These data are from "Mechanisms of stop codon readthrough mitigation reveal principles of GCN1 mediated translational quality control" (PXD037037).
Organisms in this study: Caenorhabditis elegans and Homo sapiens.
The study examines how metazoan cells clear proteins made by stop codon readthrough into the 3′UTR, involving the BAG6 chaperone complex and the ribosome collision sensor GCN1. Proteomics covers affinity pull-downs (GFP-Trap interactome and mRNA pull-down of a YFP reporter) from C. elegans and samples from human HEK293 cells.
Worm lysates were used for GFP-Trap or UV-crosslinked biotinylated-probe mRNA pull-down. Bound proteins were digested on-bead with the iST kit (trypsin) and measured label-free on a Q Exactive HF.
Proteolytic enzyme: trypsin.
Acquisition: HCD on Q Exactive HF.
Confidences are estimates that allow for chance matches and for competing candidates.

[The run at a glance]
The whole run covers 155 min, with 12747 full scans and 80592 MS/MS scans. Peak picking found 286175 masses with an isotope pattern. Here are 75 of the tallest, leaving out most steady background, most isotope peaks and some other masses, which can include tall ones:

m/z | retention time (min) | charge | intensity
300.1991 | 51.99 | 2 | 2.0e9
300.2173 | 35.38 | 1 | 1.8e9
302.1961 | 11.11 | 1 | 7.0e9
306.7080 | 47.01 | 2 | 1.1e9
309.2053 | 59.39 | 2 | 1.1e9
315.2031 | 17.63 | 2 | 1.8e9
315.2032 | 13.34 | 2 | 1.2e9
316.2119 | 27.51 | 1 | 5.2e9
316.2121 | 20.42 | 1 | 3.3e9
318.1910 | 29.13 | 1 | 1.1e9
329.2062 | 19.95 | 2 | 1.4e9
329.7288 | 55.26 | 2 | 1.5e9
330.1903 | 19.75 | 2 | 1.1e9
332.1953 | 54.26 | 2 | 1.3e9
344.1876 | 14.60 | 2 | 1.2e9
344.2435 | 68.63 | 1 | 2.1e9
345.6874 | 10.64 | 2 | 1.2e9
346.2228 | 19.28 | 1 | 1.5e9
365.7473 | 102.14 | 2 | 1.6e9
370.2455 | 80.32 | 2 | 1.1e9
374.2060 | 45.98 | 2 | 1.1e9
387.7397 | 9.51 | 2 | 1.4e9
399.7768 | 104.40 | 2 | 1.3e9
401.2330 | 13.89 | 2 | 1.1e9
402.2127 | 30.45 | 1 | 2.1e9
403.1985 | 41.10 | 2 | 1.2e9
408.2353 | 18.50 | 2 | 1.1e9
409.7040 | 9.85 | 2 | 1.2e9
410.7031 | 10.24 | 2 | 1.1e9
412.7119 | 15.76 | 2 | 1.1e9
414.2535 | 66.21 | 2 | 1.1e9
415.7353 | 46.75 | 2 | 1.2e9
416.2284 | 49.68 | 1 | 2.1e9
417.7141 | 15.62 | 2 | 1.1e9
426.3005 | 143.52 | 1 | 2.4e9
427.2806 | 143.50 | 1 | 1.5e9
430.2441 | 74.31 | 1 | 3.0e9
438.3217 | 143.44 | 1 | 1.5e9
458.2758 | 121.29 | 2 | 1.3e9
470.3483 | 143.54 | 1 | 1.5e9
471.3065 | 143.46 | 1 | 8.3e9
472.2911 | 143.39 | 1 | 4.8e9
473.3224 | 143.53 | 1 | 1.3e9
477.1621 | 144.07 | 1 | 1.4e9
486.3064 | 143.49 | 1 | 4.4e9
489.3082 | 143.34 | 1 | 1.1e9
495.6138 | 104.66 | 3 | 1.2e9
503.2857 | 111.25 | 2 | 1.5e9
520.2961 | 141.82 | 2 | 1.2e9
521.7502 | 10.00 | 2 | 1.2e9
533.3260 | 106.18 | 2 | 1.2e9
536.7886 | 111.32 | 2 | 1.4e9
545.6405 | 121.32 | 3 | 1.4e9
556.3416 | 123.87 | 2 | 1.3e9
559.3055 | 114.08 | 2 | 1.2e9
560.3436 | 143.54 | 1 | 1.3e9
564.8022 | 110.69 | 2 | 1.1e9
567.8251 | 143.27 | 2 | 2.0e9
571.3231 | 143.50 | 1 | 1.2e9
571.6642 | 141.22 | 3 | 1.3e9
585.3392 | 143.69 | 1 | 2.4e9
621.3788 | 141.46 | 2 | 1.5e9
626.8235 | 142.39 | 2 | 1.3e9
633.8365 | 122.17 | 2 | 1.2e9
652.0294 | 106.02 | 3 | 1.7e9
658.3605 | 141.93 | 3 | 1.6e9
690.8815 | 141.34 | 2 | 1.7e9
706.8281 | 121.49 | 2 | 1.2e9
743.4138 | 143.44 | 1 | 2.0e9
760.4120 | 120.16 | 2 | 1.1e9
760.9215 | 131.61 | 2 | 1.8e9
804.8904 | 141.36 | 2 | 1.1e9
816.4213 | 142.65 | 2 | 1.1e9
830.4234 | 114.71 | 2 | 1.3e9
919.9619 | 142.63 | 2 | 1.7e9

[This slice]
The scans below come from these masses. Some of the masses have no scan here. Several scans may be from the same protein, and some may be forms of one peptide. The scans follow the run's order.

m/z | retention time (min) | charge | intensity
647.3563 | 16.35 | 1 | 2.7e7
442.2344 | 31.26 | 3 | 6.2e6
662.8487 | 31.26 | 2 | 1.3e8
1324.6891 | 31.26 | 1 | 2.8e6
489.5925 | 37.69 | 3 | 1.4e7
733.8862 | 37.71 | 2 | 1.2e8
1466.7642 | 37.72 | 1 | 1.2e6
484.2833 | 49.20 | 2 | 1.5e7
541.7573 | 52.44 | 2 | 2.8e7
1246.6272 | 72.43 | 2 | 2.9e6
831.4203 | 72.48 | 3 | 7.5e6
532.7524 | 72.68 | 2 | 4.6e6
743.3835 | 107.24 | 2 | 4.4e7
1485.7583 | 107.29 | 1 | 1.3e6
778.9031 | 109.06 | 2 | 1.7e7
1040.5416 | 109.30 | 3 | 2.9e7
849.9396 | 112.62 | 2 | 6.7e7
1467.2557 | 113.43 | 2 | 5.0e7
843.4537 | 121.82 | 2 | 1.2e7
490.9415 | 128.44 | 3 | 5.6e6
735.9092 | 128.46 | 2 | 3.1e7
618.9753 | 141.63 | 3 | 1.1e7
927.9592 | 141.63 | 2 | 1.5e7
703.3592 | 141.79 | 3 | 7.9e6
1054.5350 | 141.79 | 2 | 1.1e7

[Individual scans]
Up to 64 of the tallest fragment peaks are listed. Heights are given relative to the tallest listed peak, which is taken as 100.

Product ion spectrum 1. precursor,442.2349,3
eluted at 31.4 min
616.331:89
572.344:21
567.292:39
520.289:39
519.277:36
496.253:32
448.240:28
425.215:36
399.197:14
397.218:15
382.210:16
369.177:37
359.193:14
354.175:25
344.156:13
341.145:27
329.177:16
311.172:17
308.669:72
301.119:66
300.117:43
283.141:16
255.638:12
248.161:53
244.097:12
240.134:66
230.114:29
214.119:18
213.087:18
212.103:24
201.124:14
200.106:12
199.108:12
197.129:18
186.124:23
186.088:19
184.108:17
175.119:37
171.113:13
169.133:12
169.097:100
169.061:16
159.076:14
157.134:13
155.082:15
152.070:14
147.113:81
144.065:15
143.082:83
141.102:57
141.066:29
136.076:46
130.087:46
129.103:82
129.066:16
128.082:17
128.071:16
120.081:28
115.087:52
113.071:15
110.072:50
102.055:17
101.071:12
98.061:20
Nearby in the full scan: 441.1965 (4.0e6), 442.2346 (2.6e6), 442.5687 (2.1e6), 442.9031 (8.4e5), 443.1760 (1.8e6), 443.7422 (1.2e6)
Best hit: AAAPAAGGAAPAAETK
ID confidence: 0.99
Source protein: Large ribosomal subunit protein P1 (rplp-1, P91913)
Assigned peaks:
ion	m/z
immonium E	102.06
a(2)	115.09
y(1)-18	129.10
y(1)-17	130.09
b(2)	143.08
y(1)	147.11
internal-AGG	186.09
a(3)	186.12
b(3)	214.12
internal-AAP	240.13
y(2)	248.16
y(6)(2+)	308.67
b(4)	311.17
internal-PAAGG	354.18
y(3)-18	359.19
internal-PAAE	369.18
b(5)	382.21
internal-PAAGGA	425.22
y(4)	448.24
y(5)	519.28
b(8)	567.29
y(6)	616.33

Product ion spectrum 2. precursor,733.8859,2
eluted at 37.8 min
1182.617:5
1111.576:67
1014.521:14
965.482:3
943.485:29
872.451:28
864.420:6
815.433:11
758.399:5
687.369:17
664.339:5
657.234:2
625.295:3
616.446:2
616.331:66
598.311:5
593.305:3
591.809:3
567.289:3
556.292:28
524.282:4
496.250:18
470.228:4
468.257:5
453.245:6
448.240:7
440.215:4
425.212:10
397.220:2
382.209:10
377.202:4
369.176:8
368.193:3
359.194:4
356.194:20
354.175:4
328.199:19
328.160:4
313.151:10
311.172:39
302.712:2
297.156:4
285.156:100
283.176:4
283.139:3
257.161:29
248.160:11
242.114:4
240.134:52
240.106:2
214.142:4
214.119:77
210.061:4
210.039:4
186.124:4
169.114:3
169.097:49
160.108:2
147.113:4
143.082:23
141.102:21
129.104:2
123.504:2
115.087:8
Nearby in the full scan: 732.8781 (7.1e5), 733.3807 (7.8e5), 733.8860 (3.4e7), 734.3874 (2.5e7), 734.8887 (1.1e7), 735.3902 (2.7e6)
Against scan 1, this peptide measures about 142.07 Da heavier. The peaks in common include that scan's b(2), b(3), y(1), y(2), y(4) and y(6). Shifted by that mass: scan 1's b(4) to 453.25 (b(6) here), b(5) to 524.28 (b(7) here).
Best hit: AAAAAPAAGGAAPAAETK
ID confidence: 0.99
Source protein: Large ribosomal subunit protein P1 (rplp-1, P91913)
Assigned peaks:
ion	m/z
a(2)	115.09
y(1)-18	129.10
internal-AP-28	141.10
b(2)	143.08
y(1)	147.11
internal-AP	169.10
a(3)	186.12
b(3)	214.12
internal-AAP	240.13
y(2)	248.16
a(4)	257.16
b(4)	285.16
internal-PAAG	297.16
internal-AAAP	311.17
a(5)	328.20
internal-PAAGG	354.18
b(5)	356.19
y(3)-18	359.19
internal-PAAE	369.18
y(3)	377.20
internal-PAAGGA	425.21
y(4)	448.24
b(6)	453.25
internal-PAAET	470.23
b(7)	524.28
y(13)(2+)	556.29
y(14)(2+)	591.81
y(6)	616.33
y(7)	687.37
y(8)	758.40
y(9)	815.43
y(10)	872.45
y(11)	943.49
y(12)	1014.52
y(13)	1111.58
y(14)	1182.62

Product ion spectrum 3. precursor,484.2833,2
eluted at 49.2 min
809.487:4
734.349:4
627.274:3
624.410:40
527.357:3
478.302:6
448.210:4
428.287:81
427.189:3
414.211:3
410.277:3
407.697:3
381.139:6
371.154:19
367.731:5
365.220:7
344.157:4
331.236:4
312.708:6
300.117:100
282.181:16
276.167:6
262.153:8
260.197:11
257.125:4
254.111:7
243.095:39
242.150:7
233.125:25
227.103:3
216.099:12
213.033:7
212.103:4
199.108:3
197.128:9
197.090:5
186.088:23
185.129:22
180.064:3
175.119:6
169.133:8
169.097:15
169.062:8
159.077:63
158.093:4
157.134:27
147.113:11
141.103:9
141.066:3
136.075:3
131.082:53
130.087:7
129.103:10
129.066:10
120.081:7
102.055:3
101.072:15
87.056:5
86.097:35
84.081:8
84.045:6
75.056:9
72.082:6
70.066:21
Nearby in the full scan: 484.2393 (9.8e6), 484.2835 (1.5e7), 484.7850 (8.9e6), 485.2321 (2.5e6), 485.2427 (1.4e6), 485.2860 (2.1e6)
Best hit: SAGQPVPALK
ID confidence: 0.99
Source protein: Large ribosomal subunit protein eL21 (rpl-21, P34334)
Assigned peaks:
ion	m/z
immonium P	70.07
immonium V	72.08
immonium Q-17	84.05
immonium K-17	84.08
immonium L/I	86.10
immonium Q	101.07
internal-AG	129.07
y(1)-18	129.10
y(1)-17	130.09
a(2)	131.08
b(2)-18	141.07
internal-PA-28	141.10
y(1)	147.11
internal-AL-28	157.13
internal-GQ-28	158.09
b(2)	159.08
internal-PA	169.10
internal-PV-28	169.13
internal-AL	185.13
internal-GQ	186.09
internal-PV	197.13
b(3)	216.10
internal-AGQ	257.13
y(2)	260.20
internal-PAL	282.18
y(6)(2+)	312.71
y(3)	331.24
b(4)	344.16
internal-PVPA	365.22
y(4)-18	410.28
y(4)	428.29
internal-PVPAL	478.30
y(5)	527.36
y(6)	624.41
y(8)	809.49

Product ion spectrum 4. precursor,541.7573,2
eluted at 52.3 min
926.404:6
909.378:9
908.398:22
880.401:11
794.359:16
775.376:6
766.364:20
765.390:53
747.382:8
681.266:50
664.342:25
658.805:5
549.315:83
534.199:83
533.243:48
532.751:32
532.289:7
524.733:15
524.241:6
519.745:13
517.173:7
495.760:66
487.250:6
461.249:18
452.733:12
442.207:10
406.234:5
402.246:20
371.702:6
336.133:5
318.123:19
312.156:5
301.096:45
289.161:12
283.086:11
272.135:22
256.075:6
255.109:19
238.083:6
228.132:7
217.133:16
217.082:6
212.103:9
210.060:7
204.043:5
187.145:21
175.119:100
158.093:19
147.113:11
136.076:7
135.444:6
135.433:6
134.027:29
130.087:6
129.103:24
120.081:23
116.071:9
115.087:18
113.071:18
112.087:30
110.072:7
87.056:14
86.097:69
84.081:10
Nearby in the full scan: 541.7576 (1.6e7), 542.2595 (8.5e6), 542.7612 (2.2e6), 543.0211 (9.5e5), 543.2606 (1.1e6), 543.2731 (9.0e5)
Best hit: C(cam)R(cit)TDFLNR
ID confidence: 0.75
Source protein: Large ribosomal subunit protein eL21 (rpl-21, P34334), if the peptide is right
Assigned peaks:
ion	m/z
immonium L/I	86.10
immonium N	87.06
immonium R-17	112.09
immonium F	120.08
y(1)-17	158.09
y(1)	175.12
internal-TD	217.08
internal-LN	228.13
y(2)-17	272.14
y(2)	289.16
b(2)-17	301.10
b(2)	318.12
y(3)	402.25
y(7)-18(2+)	452.73
b(4)-17	517.17
y(4)-17	532.29
parent-18(2+)	532.75
parent-17(2+)	533.24
b(4)	534.20
y(4)	549.32
y(5)	664.34
b(5)	681.27
y(6)-18	747.38
y(6)	765.39
a(7)	880.40
b(7)	908.40

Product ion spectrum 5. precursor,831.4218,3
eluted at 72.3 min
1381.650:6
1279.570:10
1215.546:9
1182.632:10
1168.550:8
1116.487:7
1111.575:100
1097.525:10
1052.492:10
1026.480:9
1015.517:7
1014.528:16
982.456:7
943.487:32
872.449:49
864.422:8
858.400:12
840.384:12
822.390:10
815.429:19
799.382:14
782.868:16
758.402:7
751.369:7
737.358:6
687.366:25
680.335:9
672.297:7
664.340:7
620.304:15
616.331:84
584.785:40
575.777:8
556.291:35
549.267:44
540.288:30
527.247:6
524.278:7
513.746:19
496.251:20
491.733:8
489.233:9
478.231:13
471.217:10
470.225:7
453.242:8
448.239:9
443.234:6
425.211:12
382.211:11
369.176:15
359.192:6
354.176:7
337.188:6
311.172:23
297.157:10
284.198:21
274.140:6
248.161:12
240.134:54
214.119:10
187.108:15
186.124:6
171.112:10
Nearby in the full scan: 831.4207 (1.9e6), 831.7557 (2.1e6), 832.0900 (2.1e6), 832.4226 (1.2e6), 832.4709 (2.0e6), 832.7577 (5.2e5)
Against scan 2, the neutral mass is about 1025.49 Da heavier. The peaks in common include scan 2's y(8), y(9), y(10), y(11), y(12), y(13), y(13)(2+) and y(14). Shifted by that mass: scan 2's b(2) to 1168.55 (b(15) here).
Best hit: SVSSGAGSGPAPAAAAAAPAAGGAAPAAETK
ID confidence: 0.99
Source protein: Large ribosomal subunit protein P1 (rplp-1, P91913)
Assigned peaks:
ion	m/z
b(2)	187.11
internal-AAA	214.12
internal-APA	240.13
y(2)	248.16
b(3)	274.14
internal-PAAG	297.16
internal-APAA	311.17
internal-PAPA	337.19
internal-PAAGG	354.18
y(3)-18	359.19
internal-PAAE	369.18
internal-PAAAA	382.21
y(4)	448.24
internal-PAAET	470.23
b(6)-18	471.22
b(6)	489.23
y(13)(2+)	556.29
y(6)	616.33
b(9)-18	672.30
y(7)	687.37
y(8)	758.40
y(9)	815.43
b(11)-18	840.38
b(11)	858.40
y(10)	872.45
y(11)	943.49
y(12)	1014.53
b(13)	1026.48
b(14)	1097.53
y(13)	1111.58
b(15)	1168.55
y(14)	1182.63

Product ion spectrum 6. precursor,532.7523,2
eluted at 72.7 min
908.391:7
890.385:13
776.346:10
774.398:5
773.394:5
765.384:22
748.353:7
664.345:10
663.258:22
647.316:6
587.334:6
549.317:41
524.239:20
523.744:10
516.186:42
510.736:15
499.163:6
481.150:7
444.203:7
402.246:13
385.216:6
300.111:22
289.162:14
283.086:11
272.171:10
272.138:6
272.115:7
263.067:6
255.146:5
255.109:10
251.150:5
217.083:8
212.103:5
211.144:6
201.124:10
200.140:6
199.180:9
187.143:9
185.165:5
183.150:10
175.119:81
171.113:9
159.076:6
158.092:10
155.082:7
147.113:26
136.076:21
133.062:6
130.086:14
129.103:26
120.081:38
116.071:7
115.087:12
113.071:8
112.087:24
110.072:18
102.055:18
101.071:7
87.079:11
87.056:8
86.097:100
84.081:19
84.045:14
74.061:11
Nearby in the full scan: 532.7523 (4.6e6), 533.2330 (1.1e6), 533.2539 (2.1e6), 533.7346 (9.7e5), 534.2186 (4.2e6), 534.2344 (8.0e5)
Best hit: C(pyrocam)RTDFLNR
ID confidence: 0.75
Source protein: Large ribosomal subunit protein eL21 (rpl-21, P34334), if the peptide is right
Assigned peaks:
ion	m/z
immonium T	74.06
immonium L/I	86.10
immonium N	87.06
immonium R-17	112.09
immonium F	120.08
y(1)-17	158.09
y(1)	175.12
internal-TD	217.08
a(2)	272.12
y(2)-17	272.14
b(2)-17	283.09
y(2)	289.16
b(2)	300.11
y(3)-17	385.22
y(3)	402.25
b(4)-17	499.16
b(4)	516.19
parent-18(2+)	523.74
parent-17(2+)	524.24
y(4)	549.32
y(5)-17	647.32
b(5)	663.26
y(5)	664.35
y(6)-17	748.35
y(6)	765.38
b(6)	776.35
b(7)	890.39

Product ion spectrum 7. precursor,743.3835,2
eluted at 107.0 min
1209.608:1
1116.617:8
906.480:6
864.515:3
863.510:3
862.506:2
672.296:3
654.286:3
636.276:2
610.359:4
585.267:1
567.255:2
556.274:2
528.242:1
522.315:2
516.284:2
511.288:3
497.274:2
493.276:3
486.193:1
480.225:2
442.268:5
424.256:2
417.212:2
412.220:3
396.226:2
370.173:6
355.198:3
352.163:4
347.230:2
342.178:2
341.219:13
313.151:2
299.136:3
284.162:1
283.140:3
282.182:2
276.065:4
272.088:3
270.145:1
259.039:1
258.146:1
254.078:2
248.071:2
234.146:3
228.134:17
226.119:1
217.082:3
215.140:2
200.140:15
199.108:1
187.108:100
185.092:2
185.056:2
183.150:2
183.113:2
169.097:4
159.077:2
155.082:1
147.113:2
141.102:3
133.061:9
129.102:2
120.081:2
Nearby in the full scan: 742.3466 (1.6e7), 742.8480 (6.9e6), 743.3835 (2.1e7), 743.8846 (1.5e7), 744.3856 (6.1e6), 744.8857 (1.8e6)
Best hit: NLITSVSSGAGSGPAPA
ID confidence: 0.99
Source protein: Large ribosomal subunit protein P1 (rplp-1, P91913)
Assigned peaks:
ion	m/z
internal-GP	155.08
y(2)-18	169.10
y(2)	187.11
a(2)	200.14
internal-IT	215.14
internal-GPA	226.12
b(2)	228.13
y(3)	258.15
internal-GSGP	299.14
internal-SGPA	313.15
b(3)	341.22
y(4)	355.20
y(5)	412.22
b(4)-18	424.26
b(4)	442.27
b(5)-18	511.29
y(7)	556.27
b(6)-18	610.36

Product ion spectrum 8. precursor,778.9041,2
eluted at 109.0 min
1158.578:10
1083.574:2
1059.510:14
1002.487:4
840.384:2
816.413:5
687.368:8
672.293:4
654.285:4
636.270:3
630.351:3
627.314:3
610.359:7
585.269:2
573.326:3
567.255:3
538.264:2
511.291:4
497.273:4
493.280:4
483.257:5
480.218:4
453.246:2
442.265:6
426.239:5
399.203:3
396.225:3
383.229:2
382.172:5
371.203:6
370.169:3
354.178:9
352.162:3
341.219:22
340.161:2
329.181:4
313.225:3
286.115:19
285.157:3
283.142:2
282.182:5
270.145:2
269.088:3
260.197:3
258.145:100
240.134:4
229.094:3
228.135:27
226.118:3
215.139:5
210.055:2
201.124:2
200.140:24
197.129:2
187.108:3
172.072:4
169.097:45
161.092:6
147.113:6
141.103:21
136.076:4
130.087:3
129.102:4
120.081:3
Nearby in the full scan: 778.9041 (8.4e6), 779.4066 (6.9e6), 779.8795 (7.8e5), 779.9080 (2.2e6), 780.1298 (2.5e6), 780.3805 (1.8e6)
Against scan 7, the neutral mass is about 71.04 Da heavier. Recurring here: scan 7's b(2), b(3) and b(4). Moved by the same mass: that scan's y(2) to 258.15 (y(3) here), y(3) to 329.18 (y(4) here), y(4) to 426.24 (y(5) here), y(5) to 483.26 (y(6) here), y(7) to 627.31 (y(8) here).
Best hit: NLITSVSSGAGSGPAPAA
ID confidence: 0.99
Source protein: Large ribosomal subunit protein P1 (rplp-1, P91913)
Assigned peaks:
ion	m/z
internal-PA-28	141.10
y(2)	161.09
internal-PA	169.10
internal-SV	187.11
internal-IT-18	197.13
a(2)	200.14
internal-IT	215.14
internal-GPA	226.12
b(2)	228.14
y(3)-18	240.13
y(3)	258.15
a(3)	313.23
y(4)	329.18
b(3)	341.22
y(5)	426.24
b(4)	442.27
y(6)	483.26
b(5)-18	511.29
b(6)-18	610.36
y(8)	627.31

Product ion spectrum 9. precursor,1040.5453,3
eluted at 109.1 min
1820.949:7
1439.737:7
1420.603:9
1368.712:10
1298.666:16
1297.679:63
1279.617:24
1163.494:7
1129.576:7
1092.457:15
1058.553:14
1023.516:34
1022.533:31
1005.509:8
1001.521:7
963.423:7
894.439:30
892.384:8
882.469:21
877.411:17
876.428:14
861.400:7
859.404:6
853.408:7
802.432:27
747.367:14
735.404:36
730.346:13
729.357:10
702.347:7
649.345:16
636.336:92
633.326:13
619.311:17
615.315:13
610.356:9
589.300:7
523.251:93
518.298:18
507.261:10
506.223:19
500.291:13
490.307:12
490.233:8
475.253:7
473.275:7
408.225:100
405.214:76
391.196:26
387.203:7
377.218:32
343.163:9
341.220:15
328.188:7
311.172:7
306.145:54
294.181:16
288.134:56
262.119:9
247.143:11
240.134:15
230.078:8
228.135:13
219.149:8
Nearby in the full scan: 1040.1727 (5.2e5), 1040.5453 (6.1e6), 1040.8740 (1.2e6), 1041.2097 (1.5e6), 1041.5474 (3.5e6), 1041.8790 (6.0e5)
Best hit: NLITSVSSGAGSGPAPAAAAAAPAAGGAAPAAETK(cm)K
ID confidence: 0.35
Source protein: Large ribosomal subunit protein P1 (rplp-1, P91913), if the peptide is right
Assigned peaks:
ion	m/z
b(2)	228.14
b(3)	341.22
b(6)-18	610.36
y(14)(2+)	649.35
b(8)	802.43
y(10)	1001.52
y(24)(2+)	1023.52
y(11)	1058.55
y(12)	1129.58
y(14)	1297.68
y(15)	1368.71
y(16)	1439.74
y(21)	1820.95

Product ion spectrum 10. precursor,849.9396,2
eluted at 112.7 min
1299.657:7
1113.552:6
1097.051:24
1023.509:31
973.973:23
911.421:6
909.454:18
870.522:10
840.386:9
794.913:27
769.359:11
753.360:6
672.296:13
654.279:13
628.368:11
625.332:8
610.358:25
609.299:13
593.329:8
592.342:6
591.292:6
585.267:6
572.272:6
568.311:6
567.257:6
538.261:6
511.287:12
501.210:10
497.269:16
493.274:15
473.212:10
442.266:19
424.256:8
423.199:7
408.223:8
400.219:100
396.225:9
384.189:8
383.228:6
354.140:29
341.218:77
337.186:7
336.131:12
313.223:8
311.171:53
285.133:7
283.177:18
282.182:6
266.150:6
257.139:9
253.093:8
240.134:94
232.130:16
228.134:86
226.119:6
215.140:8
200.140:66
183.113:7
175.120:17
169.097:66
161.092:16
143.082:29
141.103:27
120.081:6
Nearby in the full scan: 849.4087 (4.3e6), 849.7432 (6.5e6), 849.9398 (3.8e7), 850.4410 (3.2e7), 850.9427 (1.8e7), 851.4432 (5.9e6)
Compared with scan 8, this peptide measures about 142.07 Da heavier. The peaks in common include scan 8's b(2), b(3), b(4) and y(2). Shifted by that mass: scan 8's y(3) to 400.22 (y(5) here), y(5) to 568.31 (y(7) here), y(6) to 625.33 (y(8) here).
Best hit: NLITSVSSGAGSGPAPAAAA
ID confidence: 0.90
Source protein: Large ribosomal subunit protein P1 (rplp-1, P91913)
Assigned peaks:
ion	m/z
y(2)-18	143.08
y(2)	161.09
a(2)	200.14
internal-GPA	226.12
b(2)	228.13
y(3)	232.13
internal-APA	240.13
internal-PAP	266.15
internal-APAA	311.17
a(3)	313.22
internal-PAPA	337.19
b(3)	341.22
y(5)	400.22
internal-PAPAA	408.22
b(4)-18	424.26
b(4)	442.27
b(5)-18	511.29
y(7)	568.31
b(6)-18	610.36
y(8)	625.33
b(6)	628.37
b(13)-18	1113.55
b(15)	1299.66

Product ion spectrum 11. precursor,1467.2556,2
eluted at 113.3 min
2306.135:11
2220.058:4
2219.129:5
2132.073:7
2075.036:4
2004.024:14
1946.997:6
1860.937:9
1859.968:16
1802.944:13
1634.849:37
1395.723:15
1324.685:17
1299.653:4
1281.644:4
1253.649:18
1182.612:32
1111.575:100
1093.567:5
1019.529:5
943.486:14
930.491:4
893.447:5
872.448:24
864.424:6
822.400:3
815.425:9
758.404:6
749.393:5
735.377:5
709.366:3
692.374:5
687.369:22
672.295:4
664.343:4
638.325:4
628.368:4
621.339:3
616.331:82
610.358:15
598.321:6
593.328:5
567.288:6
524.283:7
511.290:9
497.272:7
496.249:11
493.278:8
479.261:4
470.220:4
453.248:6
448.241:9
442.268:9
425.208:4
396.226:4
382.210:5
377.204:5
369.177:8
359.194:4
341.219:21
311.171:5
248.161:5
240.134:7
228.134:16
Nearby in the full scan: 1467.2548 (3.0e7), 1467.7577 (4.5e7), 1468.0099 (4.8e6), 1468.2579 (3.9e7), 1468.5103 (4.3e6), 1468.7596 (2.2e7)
Relative to scan 5, this peptide measures about 441.25 Da heavier. Shared peaks include that scan's y(6), y(7), y(8), y(9), y(10), y(11), y(13) and y(14). Shifted by that mass: that scan's b(2) to 628.37 (b(6) here), b(6) to 930.49 (b(10) here), b(11) to 1299.65 (b(15) here).
Best hit: NLITSVSSGAGSGPAPAAAAAAPAAGGAAPAAETK
ID confidence: 0.99
Source protein: Large ribosomal subunit protein P1 (rplp-1, P91913)
Assigned peaks:
ion	m/z
b(2)	228.13
internal-APA	240.13
y(2)	248.16
internal-APAA	311.17
b(3)	341.22
y(3)-18	359.19
internal-PAAE	369.18
y(3)	377.20
internal-PAAAA	382.21
b(4)	442.27
y(4)	448.24
internal-PAAAAA	453.25
internal-PAPAAA	479.26
b(5)-18	511.29
y(6)-18	598.32
b(6)-18	610.36
y(6)	616.33
b(6)	628.37
y(7)	687.37
y(8)	758.40
y(9)	815.43
y(10)	872.45
b(10)	930.49
y(11)	943.49
y(13)-18	1093.57
y(13)	1111.58
y(14)	1182.61
y(15)	1253.65
b(15)-18	1281.64
b(15)	1299.65
y(16)	1324.69
y(17)	1395.72
y(20)	1634.85
y(22)	1802.94
y(23)	1859.97
y(24)	1947.00
y(25)	2004.02
y(27)	2132.07
y(29)	2306.14

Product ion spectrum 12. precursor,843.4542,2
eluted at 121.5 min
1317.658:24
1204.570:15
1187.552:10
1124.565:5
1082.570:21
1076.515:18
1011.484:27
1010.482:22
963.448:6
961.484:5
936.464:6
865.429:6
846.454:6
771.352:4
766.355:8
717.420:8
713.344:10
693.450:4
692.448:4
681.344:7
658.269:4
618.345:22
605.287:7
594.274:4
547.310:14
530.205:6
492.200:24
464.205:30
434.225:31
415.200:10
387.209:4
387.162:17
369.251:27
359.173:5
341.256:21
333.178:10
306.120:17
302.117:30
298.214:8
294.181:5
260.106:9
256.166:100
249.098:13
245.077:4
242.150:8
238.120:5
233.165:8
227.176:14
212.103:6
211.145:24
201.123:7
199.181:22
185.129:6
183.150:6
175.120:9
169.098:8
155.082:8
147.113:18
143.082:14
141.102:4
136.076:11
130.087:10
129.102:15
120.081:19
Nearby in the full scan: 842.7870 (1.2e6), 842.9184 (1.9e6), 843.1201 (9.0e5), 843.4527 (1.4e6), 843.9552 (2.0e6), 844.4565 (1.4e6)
Best hit: AALILQDDEVAITGEK
ID confidence: 0.99
Source protein: Large ribosomal subunit protein P1 (rplp-1, P91913)
Assigned peaks:
ion	m/z
y(1)-18	129.10
y(1)-17	130.09
b(2)	143.08
y(1)	147.11
b(3)	256.17
internal-ALI	298.21
y(3)	333.18
a(4)	341.26
b(4)	369.25
y(4)	434.23
y(5)	547.31
y(11)-17(2+)	594.27
y(6)	618.35
y(7)	717.42
y(8)	846.45
y(9)	961.48
y(10)	1076.52
y(11)-17	1187.55
y(11)	1204.57
y(12)	1317.66

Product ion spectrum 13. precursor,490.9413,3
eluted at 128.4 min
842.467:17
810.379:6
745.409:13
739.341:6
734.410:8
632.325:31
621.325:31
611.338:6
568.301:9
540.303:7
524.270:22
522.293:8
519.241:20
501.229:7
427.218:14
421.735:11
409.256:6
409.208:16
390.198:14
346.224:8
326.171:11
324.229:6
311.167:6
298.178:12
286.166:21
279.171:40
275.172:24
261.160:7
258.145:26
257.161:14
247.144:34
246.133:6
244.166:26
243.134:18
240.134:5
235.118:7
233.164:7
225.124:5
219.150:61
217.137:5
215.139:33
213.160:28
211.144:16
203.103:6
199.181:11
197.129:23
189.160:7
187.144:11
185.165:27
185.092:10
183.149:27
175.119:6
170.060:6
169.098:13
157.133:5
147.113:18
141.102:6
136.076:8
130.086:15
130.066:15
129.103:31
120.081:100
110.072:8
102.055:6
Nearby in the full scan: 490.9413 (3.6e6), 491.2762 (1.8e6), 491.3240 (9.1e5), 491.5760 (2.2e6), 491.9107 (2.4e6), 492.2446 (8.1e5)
Best hit: ELTTIAPLLEDQK
ID confidence: 0.99
Source protein: Proteoglycan 4 (CELE_ZC449.5, Q23330)
Assigned peaks:
ion	m/z
a(1)	102.06
y(1)-18	129.10
y(1)-17	130.09
y(1)	147.11
a(2)	215.14
b(2)-18	225.12
b(2)	243.13
y(2)-18	257.16
y(2)-17	258.15
y(2)	275.17
internal-PLL	324.23
b(3)-18	326.17
y(3)	390.20
y(7)(2+)	421.74
b(4)-18	427.22
y(4)-18	501.23
y(4)	519.24
b(5)-18	540.30
internal-PLLED	568.30
b(6)-18	611.34
y(5)	632.33
y(6)	745.41
y(7)	842.47

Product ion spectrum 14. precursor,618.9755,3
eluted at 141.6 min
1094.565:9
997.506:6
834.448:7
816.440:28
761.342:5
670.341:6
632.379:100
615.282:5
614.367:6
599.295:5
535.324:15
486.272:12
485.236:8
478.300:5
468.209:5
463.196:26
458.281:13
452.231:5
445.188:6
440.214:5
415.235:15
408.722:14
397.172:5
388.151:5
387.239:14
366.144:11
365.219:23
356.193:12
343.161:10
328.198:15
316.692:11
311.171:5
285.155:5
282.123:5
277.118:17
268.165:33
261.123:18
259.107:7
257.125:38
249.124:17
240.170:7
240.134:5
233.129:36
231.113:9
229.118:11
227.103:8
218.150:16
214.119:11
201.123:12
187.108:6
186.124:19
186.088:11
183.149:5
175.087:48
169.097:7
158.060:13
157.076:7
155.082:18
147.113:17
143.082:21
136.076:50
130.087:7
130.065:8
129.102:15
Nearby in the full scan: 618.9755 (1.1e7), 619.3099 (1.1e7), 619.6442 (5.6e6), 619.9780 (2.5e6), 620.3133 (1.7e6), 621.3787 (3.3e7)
Best hit: AANVEFEPYW(ox)PGLFAK
ID confidence: 0.90
Source protein: Large ribosomal subunit protein P1 (rplp-1, P91913)
Assigned peaks:
ion	m/z
y(1)-18	129.10
y(1)-17	130.09
immonium Y	136.08
b(2)	143.08
y(1)	147.11
internal-PG	155.08
internal-AN	186.09
internal-NV-28	186.12
y(2)-17	201.12
internal-NV	214.12
y(2)	218.15
internal-EP	227.10
internal-VE	229.12
internal-PY-28	233.13
internal-EF-28	249.12
b(3)	257.13
internal-EF-18	259.11
internal-PY	261.12
y(5)(2+)	268.17
internal-EF	277.12
internal-ANV	285.16
y(6)(2+)	316.69
a(4)	328.20
internal-NVE	343.16
b(4)	356.19
y(3)	365.22
internal-YW(ox)	366.14
internal-PGLF	415.24
internal-PYW(ox)	463.20
b(5)-17	468.21
y(4)	478.30
b(5)	485.24
internal-PGLFA	486.27
y(5)	535.32
b(6)-17	615.28
y(6)	632.38
b(7)	761.34
y(7)	834.45
y(8)	997.51
y(9)	1094.57

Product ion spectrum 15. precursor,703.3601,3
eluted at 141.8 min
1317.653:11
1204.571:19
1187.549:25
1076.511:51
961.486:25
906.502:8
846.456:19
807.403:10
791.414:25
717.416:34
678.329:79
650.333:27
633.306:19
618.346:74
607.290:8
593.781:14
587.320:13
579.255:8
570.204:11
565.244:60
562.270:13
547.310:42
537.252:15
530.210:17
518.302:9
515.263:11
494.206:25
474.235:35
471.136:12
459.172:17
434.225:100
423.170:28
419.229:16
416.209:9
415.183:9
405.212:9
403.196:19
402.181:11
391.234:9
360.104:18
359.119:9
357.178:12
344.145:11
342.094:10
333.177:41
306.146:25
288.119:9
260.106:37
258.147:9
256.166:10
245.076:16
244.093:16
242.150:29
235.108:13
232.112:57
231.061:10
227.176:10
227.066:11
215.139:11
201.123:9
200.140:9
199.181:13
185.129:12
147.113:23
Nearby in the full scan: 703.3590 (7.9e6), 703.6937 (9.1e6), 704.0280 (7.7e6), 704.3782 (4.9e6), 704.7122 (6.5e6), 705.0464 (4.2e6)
Against scan 12, the neutral mass is about 422.16 Da heavier. The peaks in common include that scan's y(5), y(6), y(7), y(8), y(9), y(10), y(11) and y(12). Moved by the same mass: that scan's b(2) to 565.24 (b(5) here), b(3) to 678.33 (b(6) here), b(4) to 791.41 (b(7) here).
Best hit: C(cam)VYAALILQDDEVAITGEK
ID confidence: 0.99
Source protein: Large ribosomal subunit protein P1 (rplp-1, P91913)
Assigned peaks:
ion	m/z
y(1)	147.11
internal-AL	185.13
internal-LI-28	199.18
internal-IT	215.14
internal-DE-18	227.07
internal-LI	227.18
internal-DD	231.06
a(2)	232.11
internal-YA	235.11
internal-LQ	242.15
internal-QD	244.09
internal-DE	245.08
internal-AAL	256.17
y(2)-18	258.15
b(2)	260.11
internal-TGE	288.12
internal-YAA	306.15
y(3)	333.18
internal-DDE-18	342.09
internal-DEV	344.15
internal-LQD	357.18
internal-QDD	359.12
internal-DDE	360.10
internal-VYAA	405.21
internal-DEVA	415.18
internal-YAAL	419.23
b(3)	423.17
y(4)	434.23
internal-DDEV	459.17
b(4)	494.21
a(5)	537.25
y(5)	547.31
b(5)	565.24
y(11)-18(2+)	593.78
y(6)	618.35
a(6)	650.33
b(6)	678.33
y(7)	717.42
b(7)	791.41
y(8)	846.46
y(9)	961.49
y(10)	1076.51
y(11)-17	1187.55
y(11)	1204.57
y(12)	1317.65

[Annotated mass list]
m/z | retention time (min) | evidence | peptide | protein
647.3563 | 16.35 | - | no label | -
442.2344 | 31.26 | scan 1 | AAAPAAGGAAPAAETK | rplp-1
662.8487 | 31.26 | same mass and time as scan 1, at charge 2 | AAAPAAGGAAPAAETK | rplp-1
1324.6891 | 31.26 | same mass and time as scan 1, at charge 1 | AAAPAAGGAAPAAETK | rplp-1
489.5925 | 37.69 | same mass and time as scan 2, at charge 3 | AAAAAPAAGGAAPAAETK | rplp-1
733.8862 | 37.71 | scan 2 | AAAAAPAAGGAAPAAETK | rplp-1
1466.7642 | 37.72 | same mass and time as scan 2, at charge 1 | AAAAAPAAGGAAPAAETK | rplp-1
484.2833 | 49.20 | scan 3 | SAGQPVPALK | rpl-21
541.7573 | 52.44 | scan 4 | C(cam)R(cit)TDFLNR (uncertain) | rpl-21, if the peptide is right
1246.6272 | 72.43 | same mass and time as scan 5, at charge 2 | SVSSGAGSGPAPAAAAAAPAAGGAAPAAETK | rplp-1
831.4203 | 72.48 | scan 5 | SVSSGAGSGPAPAAAAAAPAAGGAAPAAETK | rplp-1
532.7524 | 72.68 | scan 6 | C(pyrocam)RTDFLNR (uncertain) | rpl-21, if the peptide is right
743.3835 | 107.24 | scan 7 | NLITSVSSGAGSGPAPA | rplp-1
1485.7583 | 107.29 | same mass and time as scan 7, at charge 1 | NLITSVSSGAGSGPAPA | rplp-1
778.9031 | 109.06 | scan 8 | NLITSVSSGAGSGPAPAA | rplp-1
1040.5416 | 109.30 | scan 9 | NLITSVSSGAGSGPAPAAAAAAPAAGGAAPAAETK(cm)K (only a guess) | rplp-1, if the peptide is right
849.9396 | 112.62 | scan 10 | NLITSVSSGAGSGPAPAAAA | rplp-1
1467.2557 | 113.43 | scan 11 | NLITSVSSGAGSGPAPAAAAAAPAAGGAAPAAETK | rplp-1
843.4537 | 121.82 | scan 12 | AALILQDDEVAITGEK | rplp-1
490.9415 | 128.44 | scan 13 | ELTTIAPLLEDQK | Proteoglycan 4 (Q23330)
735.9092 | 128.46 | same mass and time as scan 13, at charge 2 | ELTTIAPLLEDQK | Proteoglycan 4 (Q23330)
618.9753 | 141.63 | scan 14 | AANVEFEPYW(ox)PGLFAK | rplp-1
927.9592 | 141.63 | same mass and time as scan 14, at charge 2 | AANVEFEPYW(ox)PGLFAK | rplp-1
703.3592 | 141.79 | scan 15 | C(cam)VYAALILQDDEVAITGEK | rplp-1
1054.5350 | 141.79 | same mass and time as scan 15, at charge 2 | C(cam)VYAALILQDDEVAITGEK | rplp-1

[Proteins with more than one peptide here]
- Scans 1, 2, 5, 7, 8, 10, 11, 12, 14 and 15: 10 peptides of Large ribosomal subunit protein P1 (rplp-1, P91913). These scans cover residues 9-27, 34-49 and 58-92 of its 111 residues. Scan 9 may belong here too.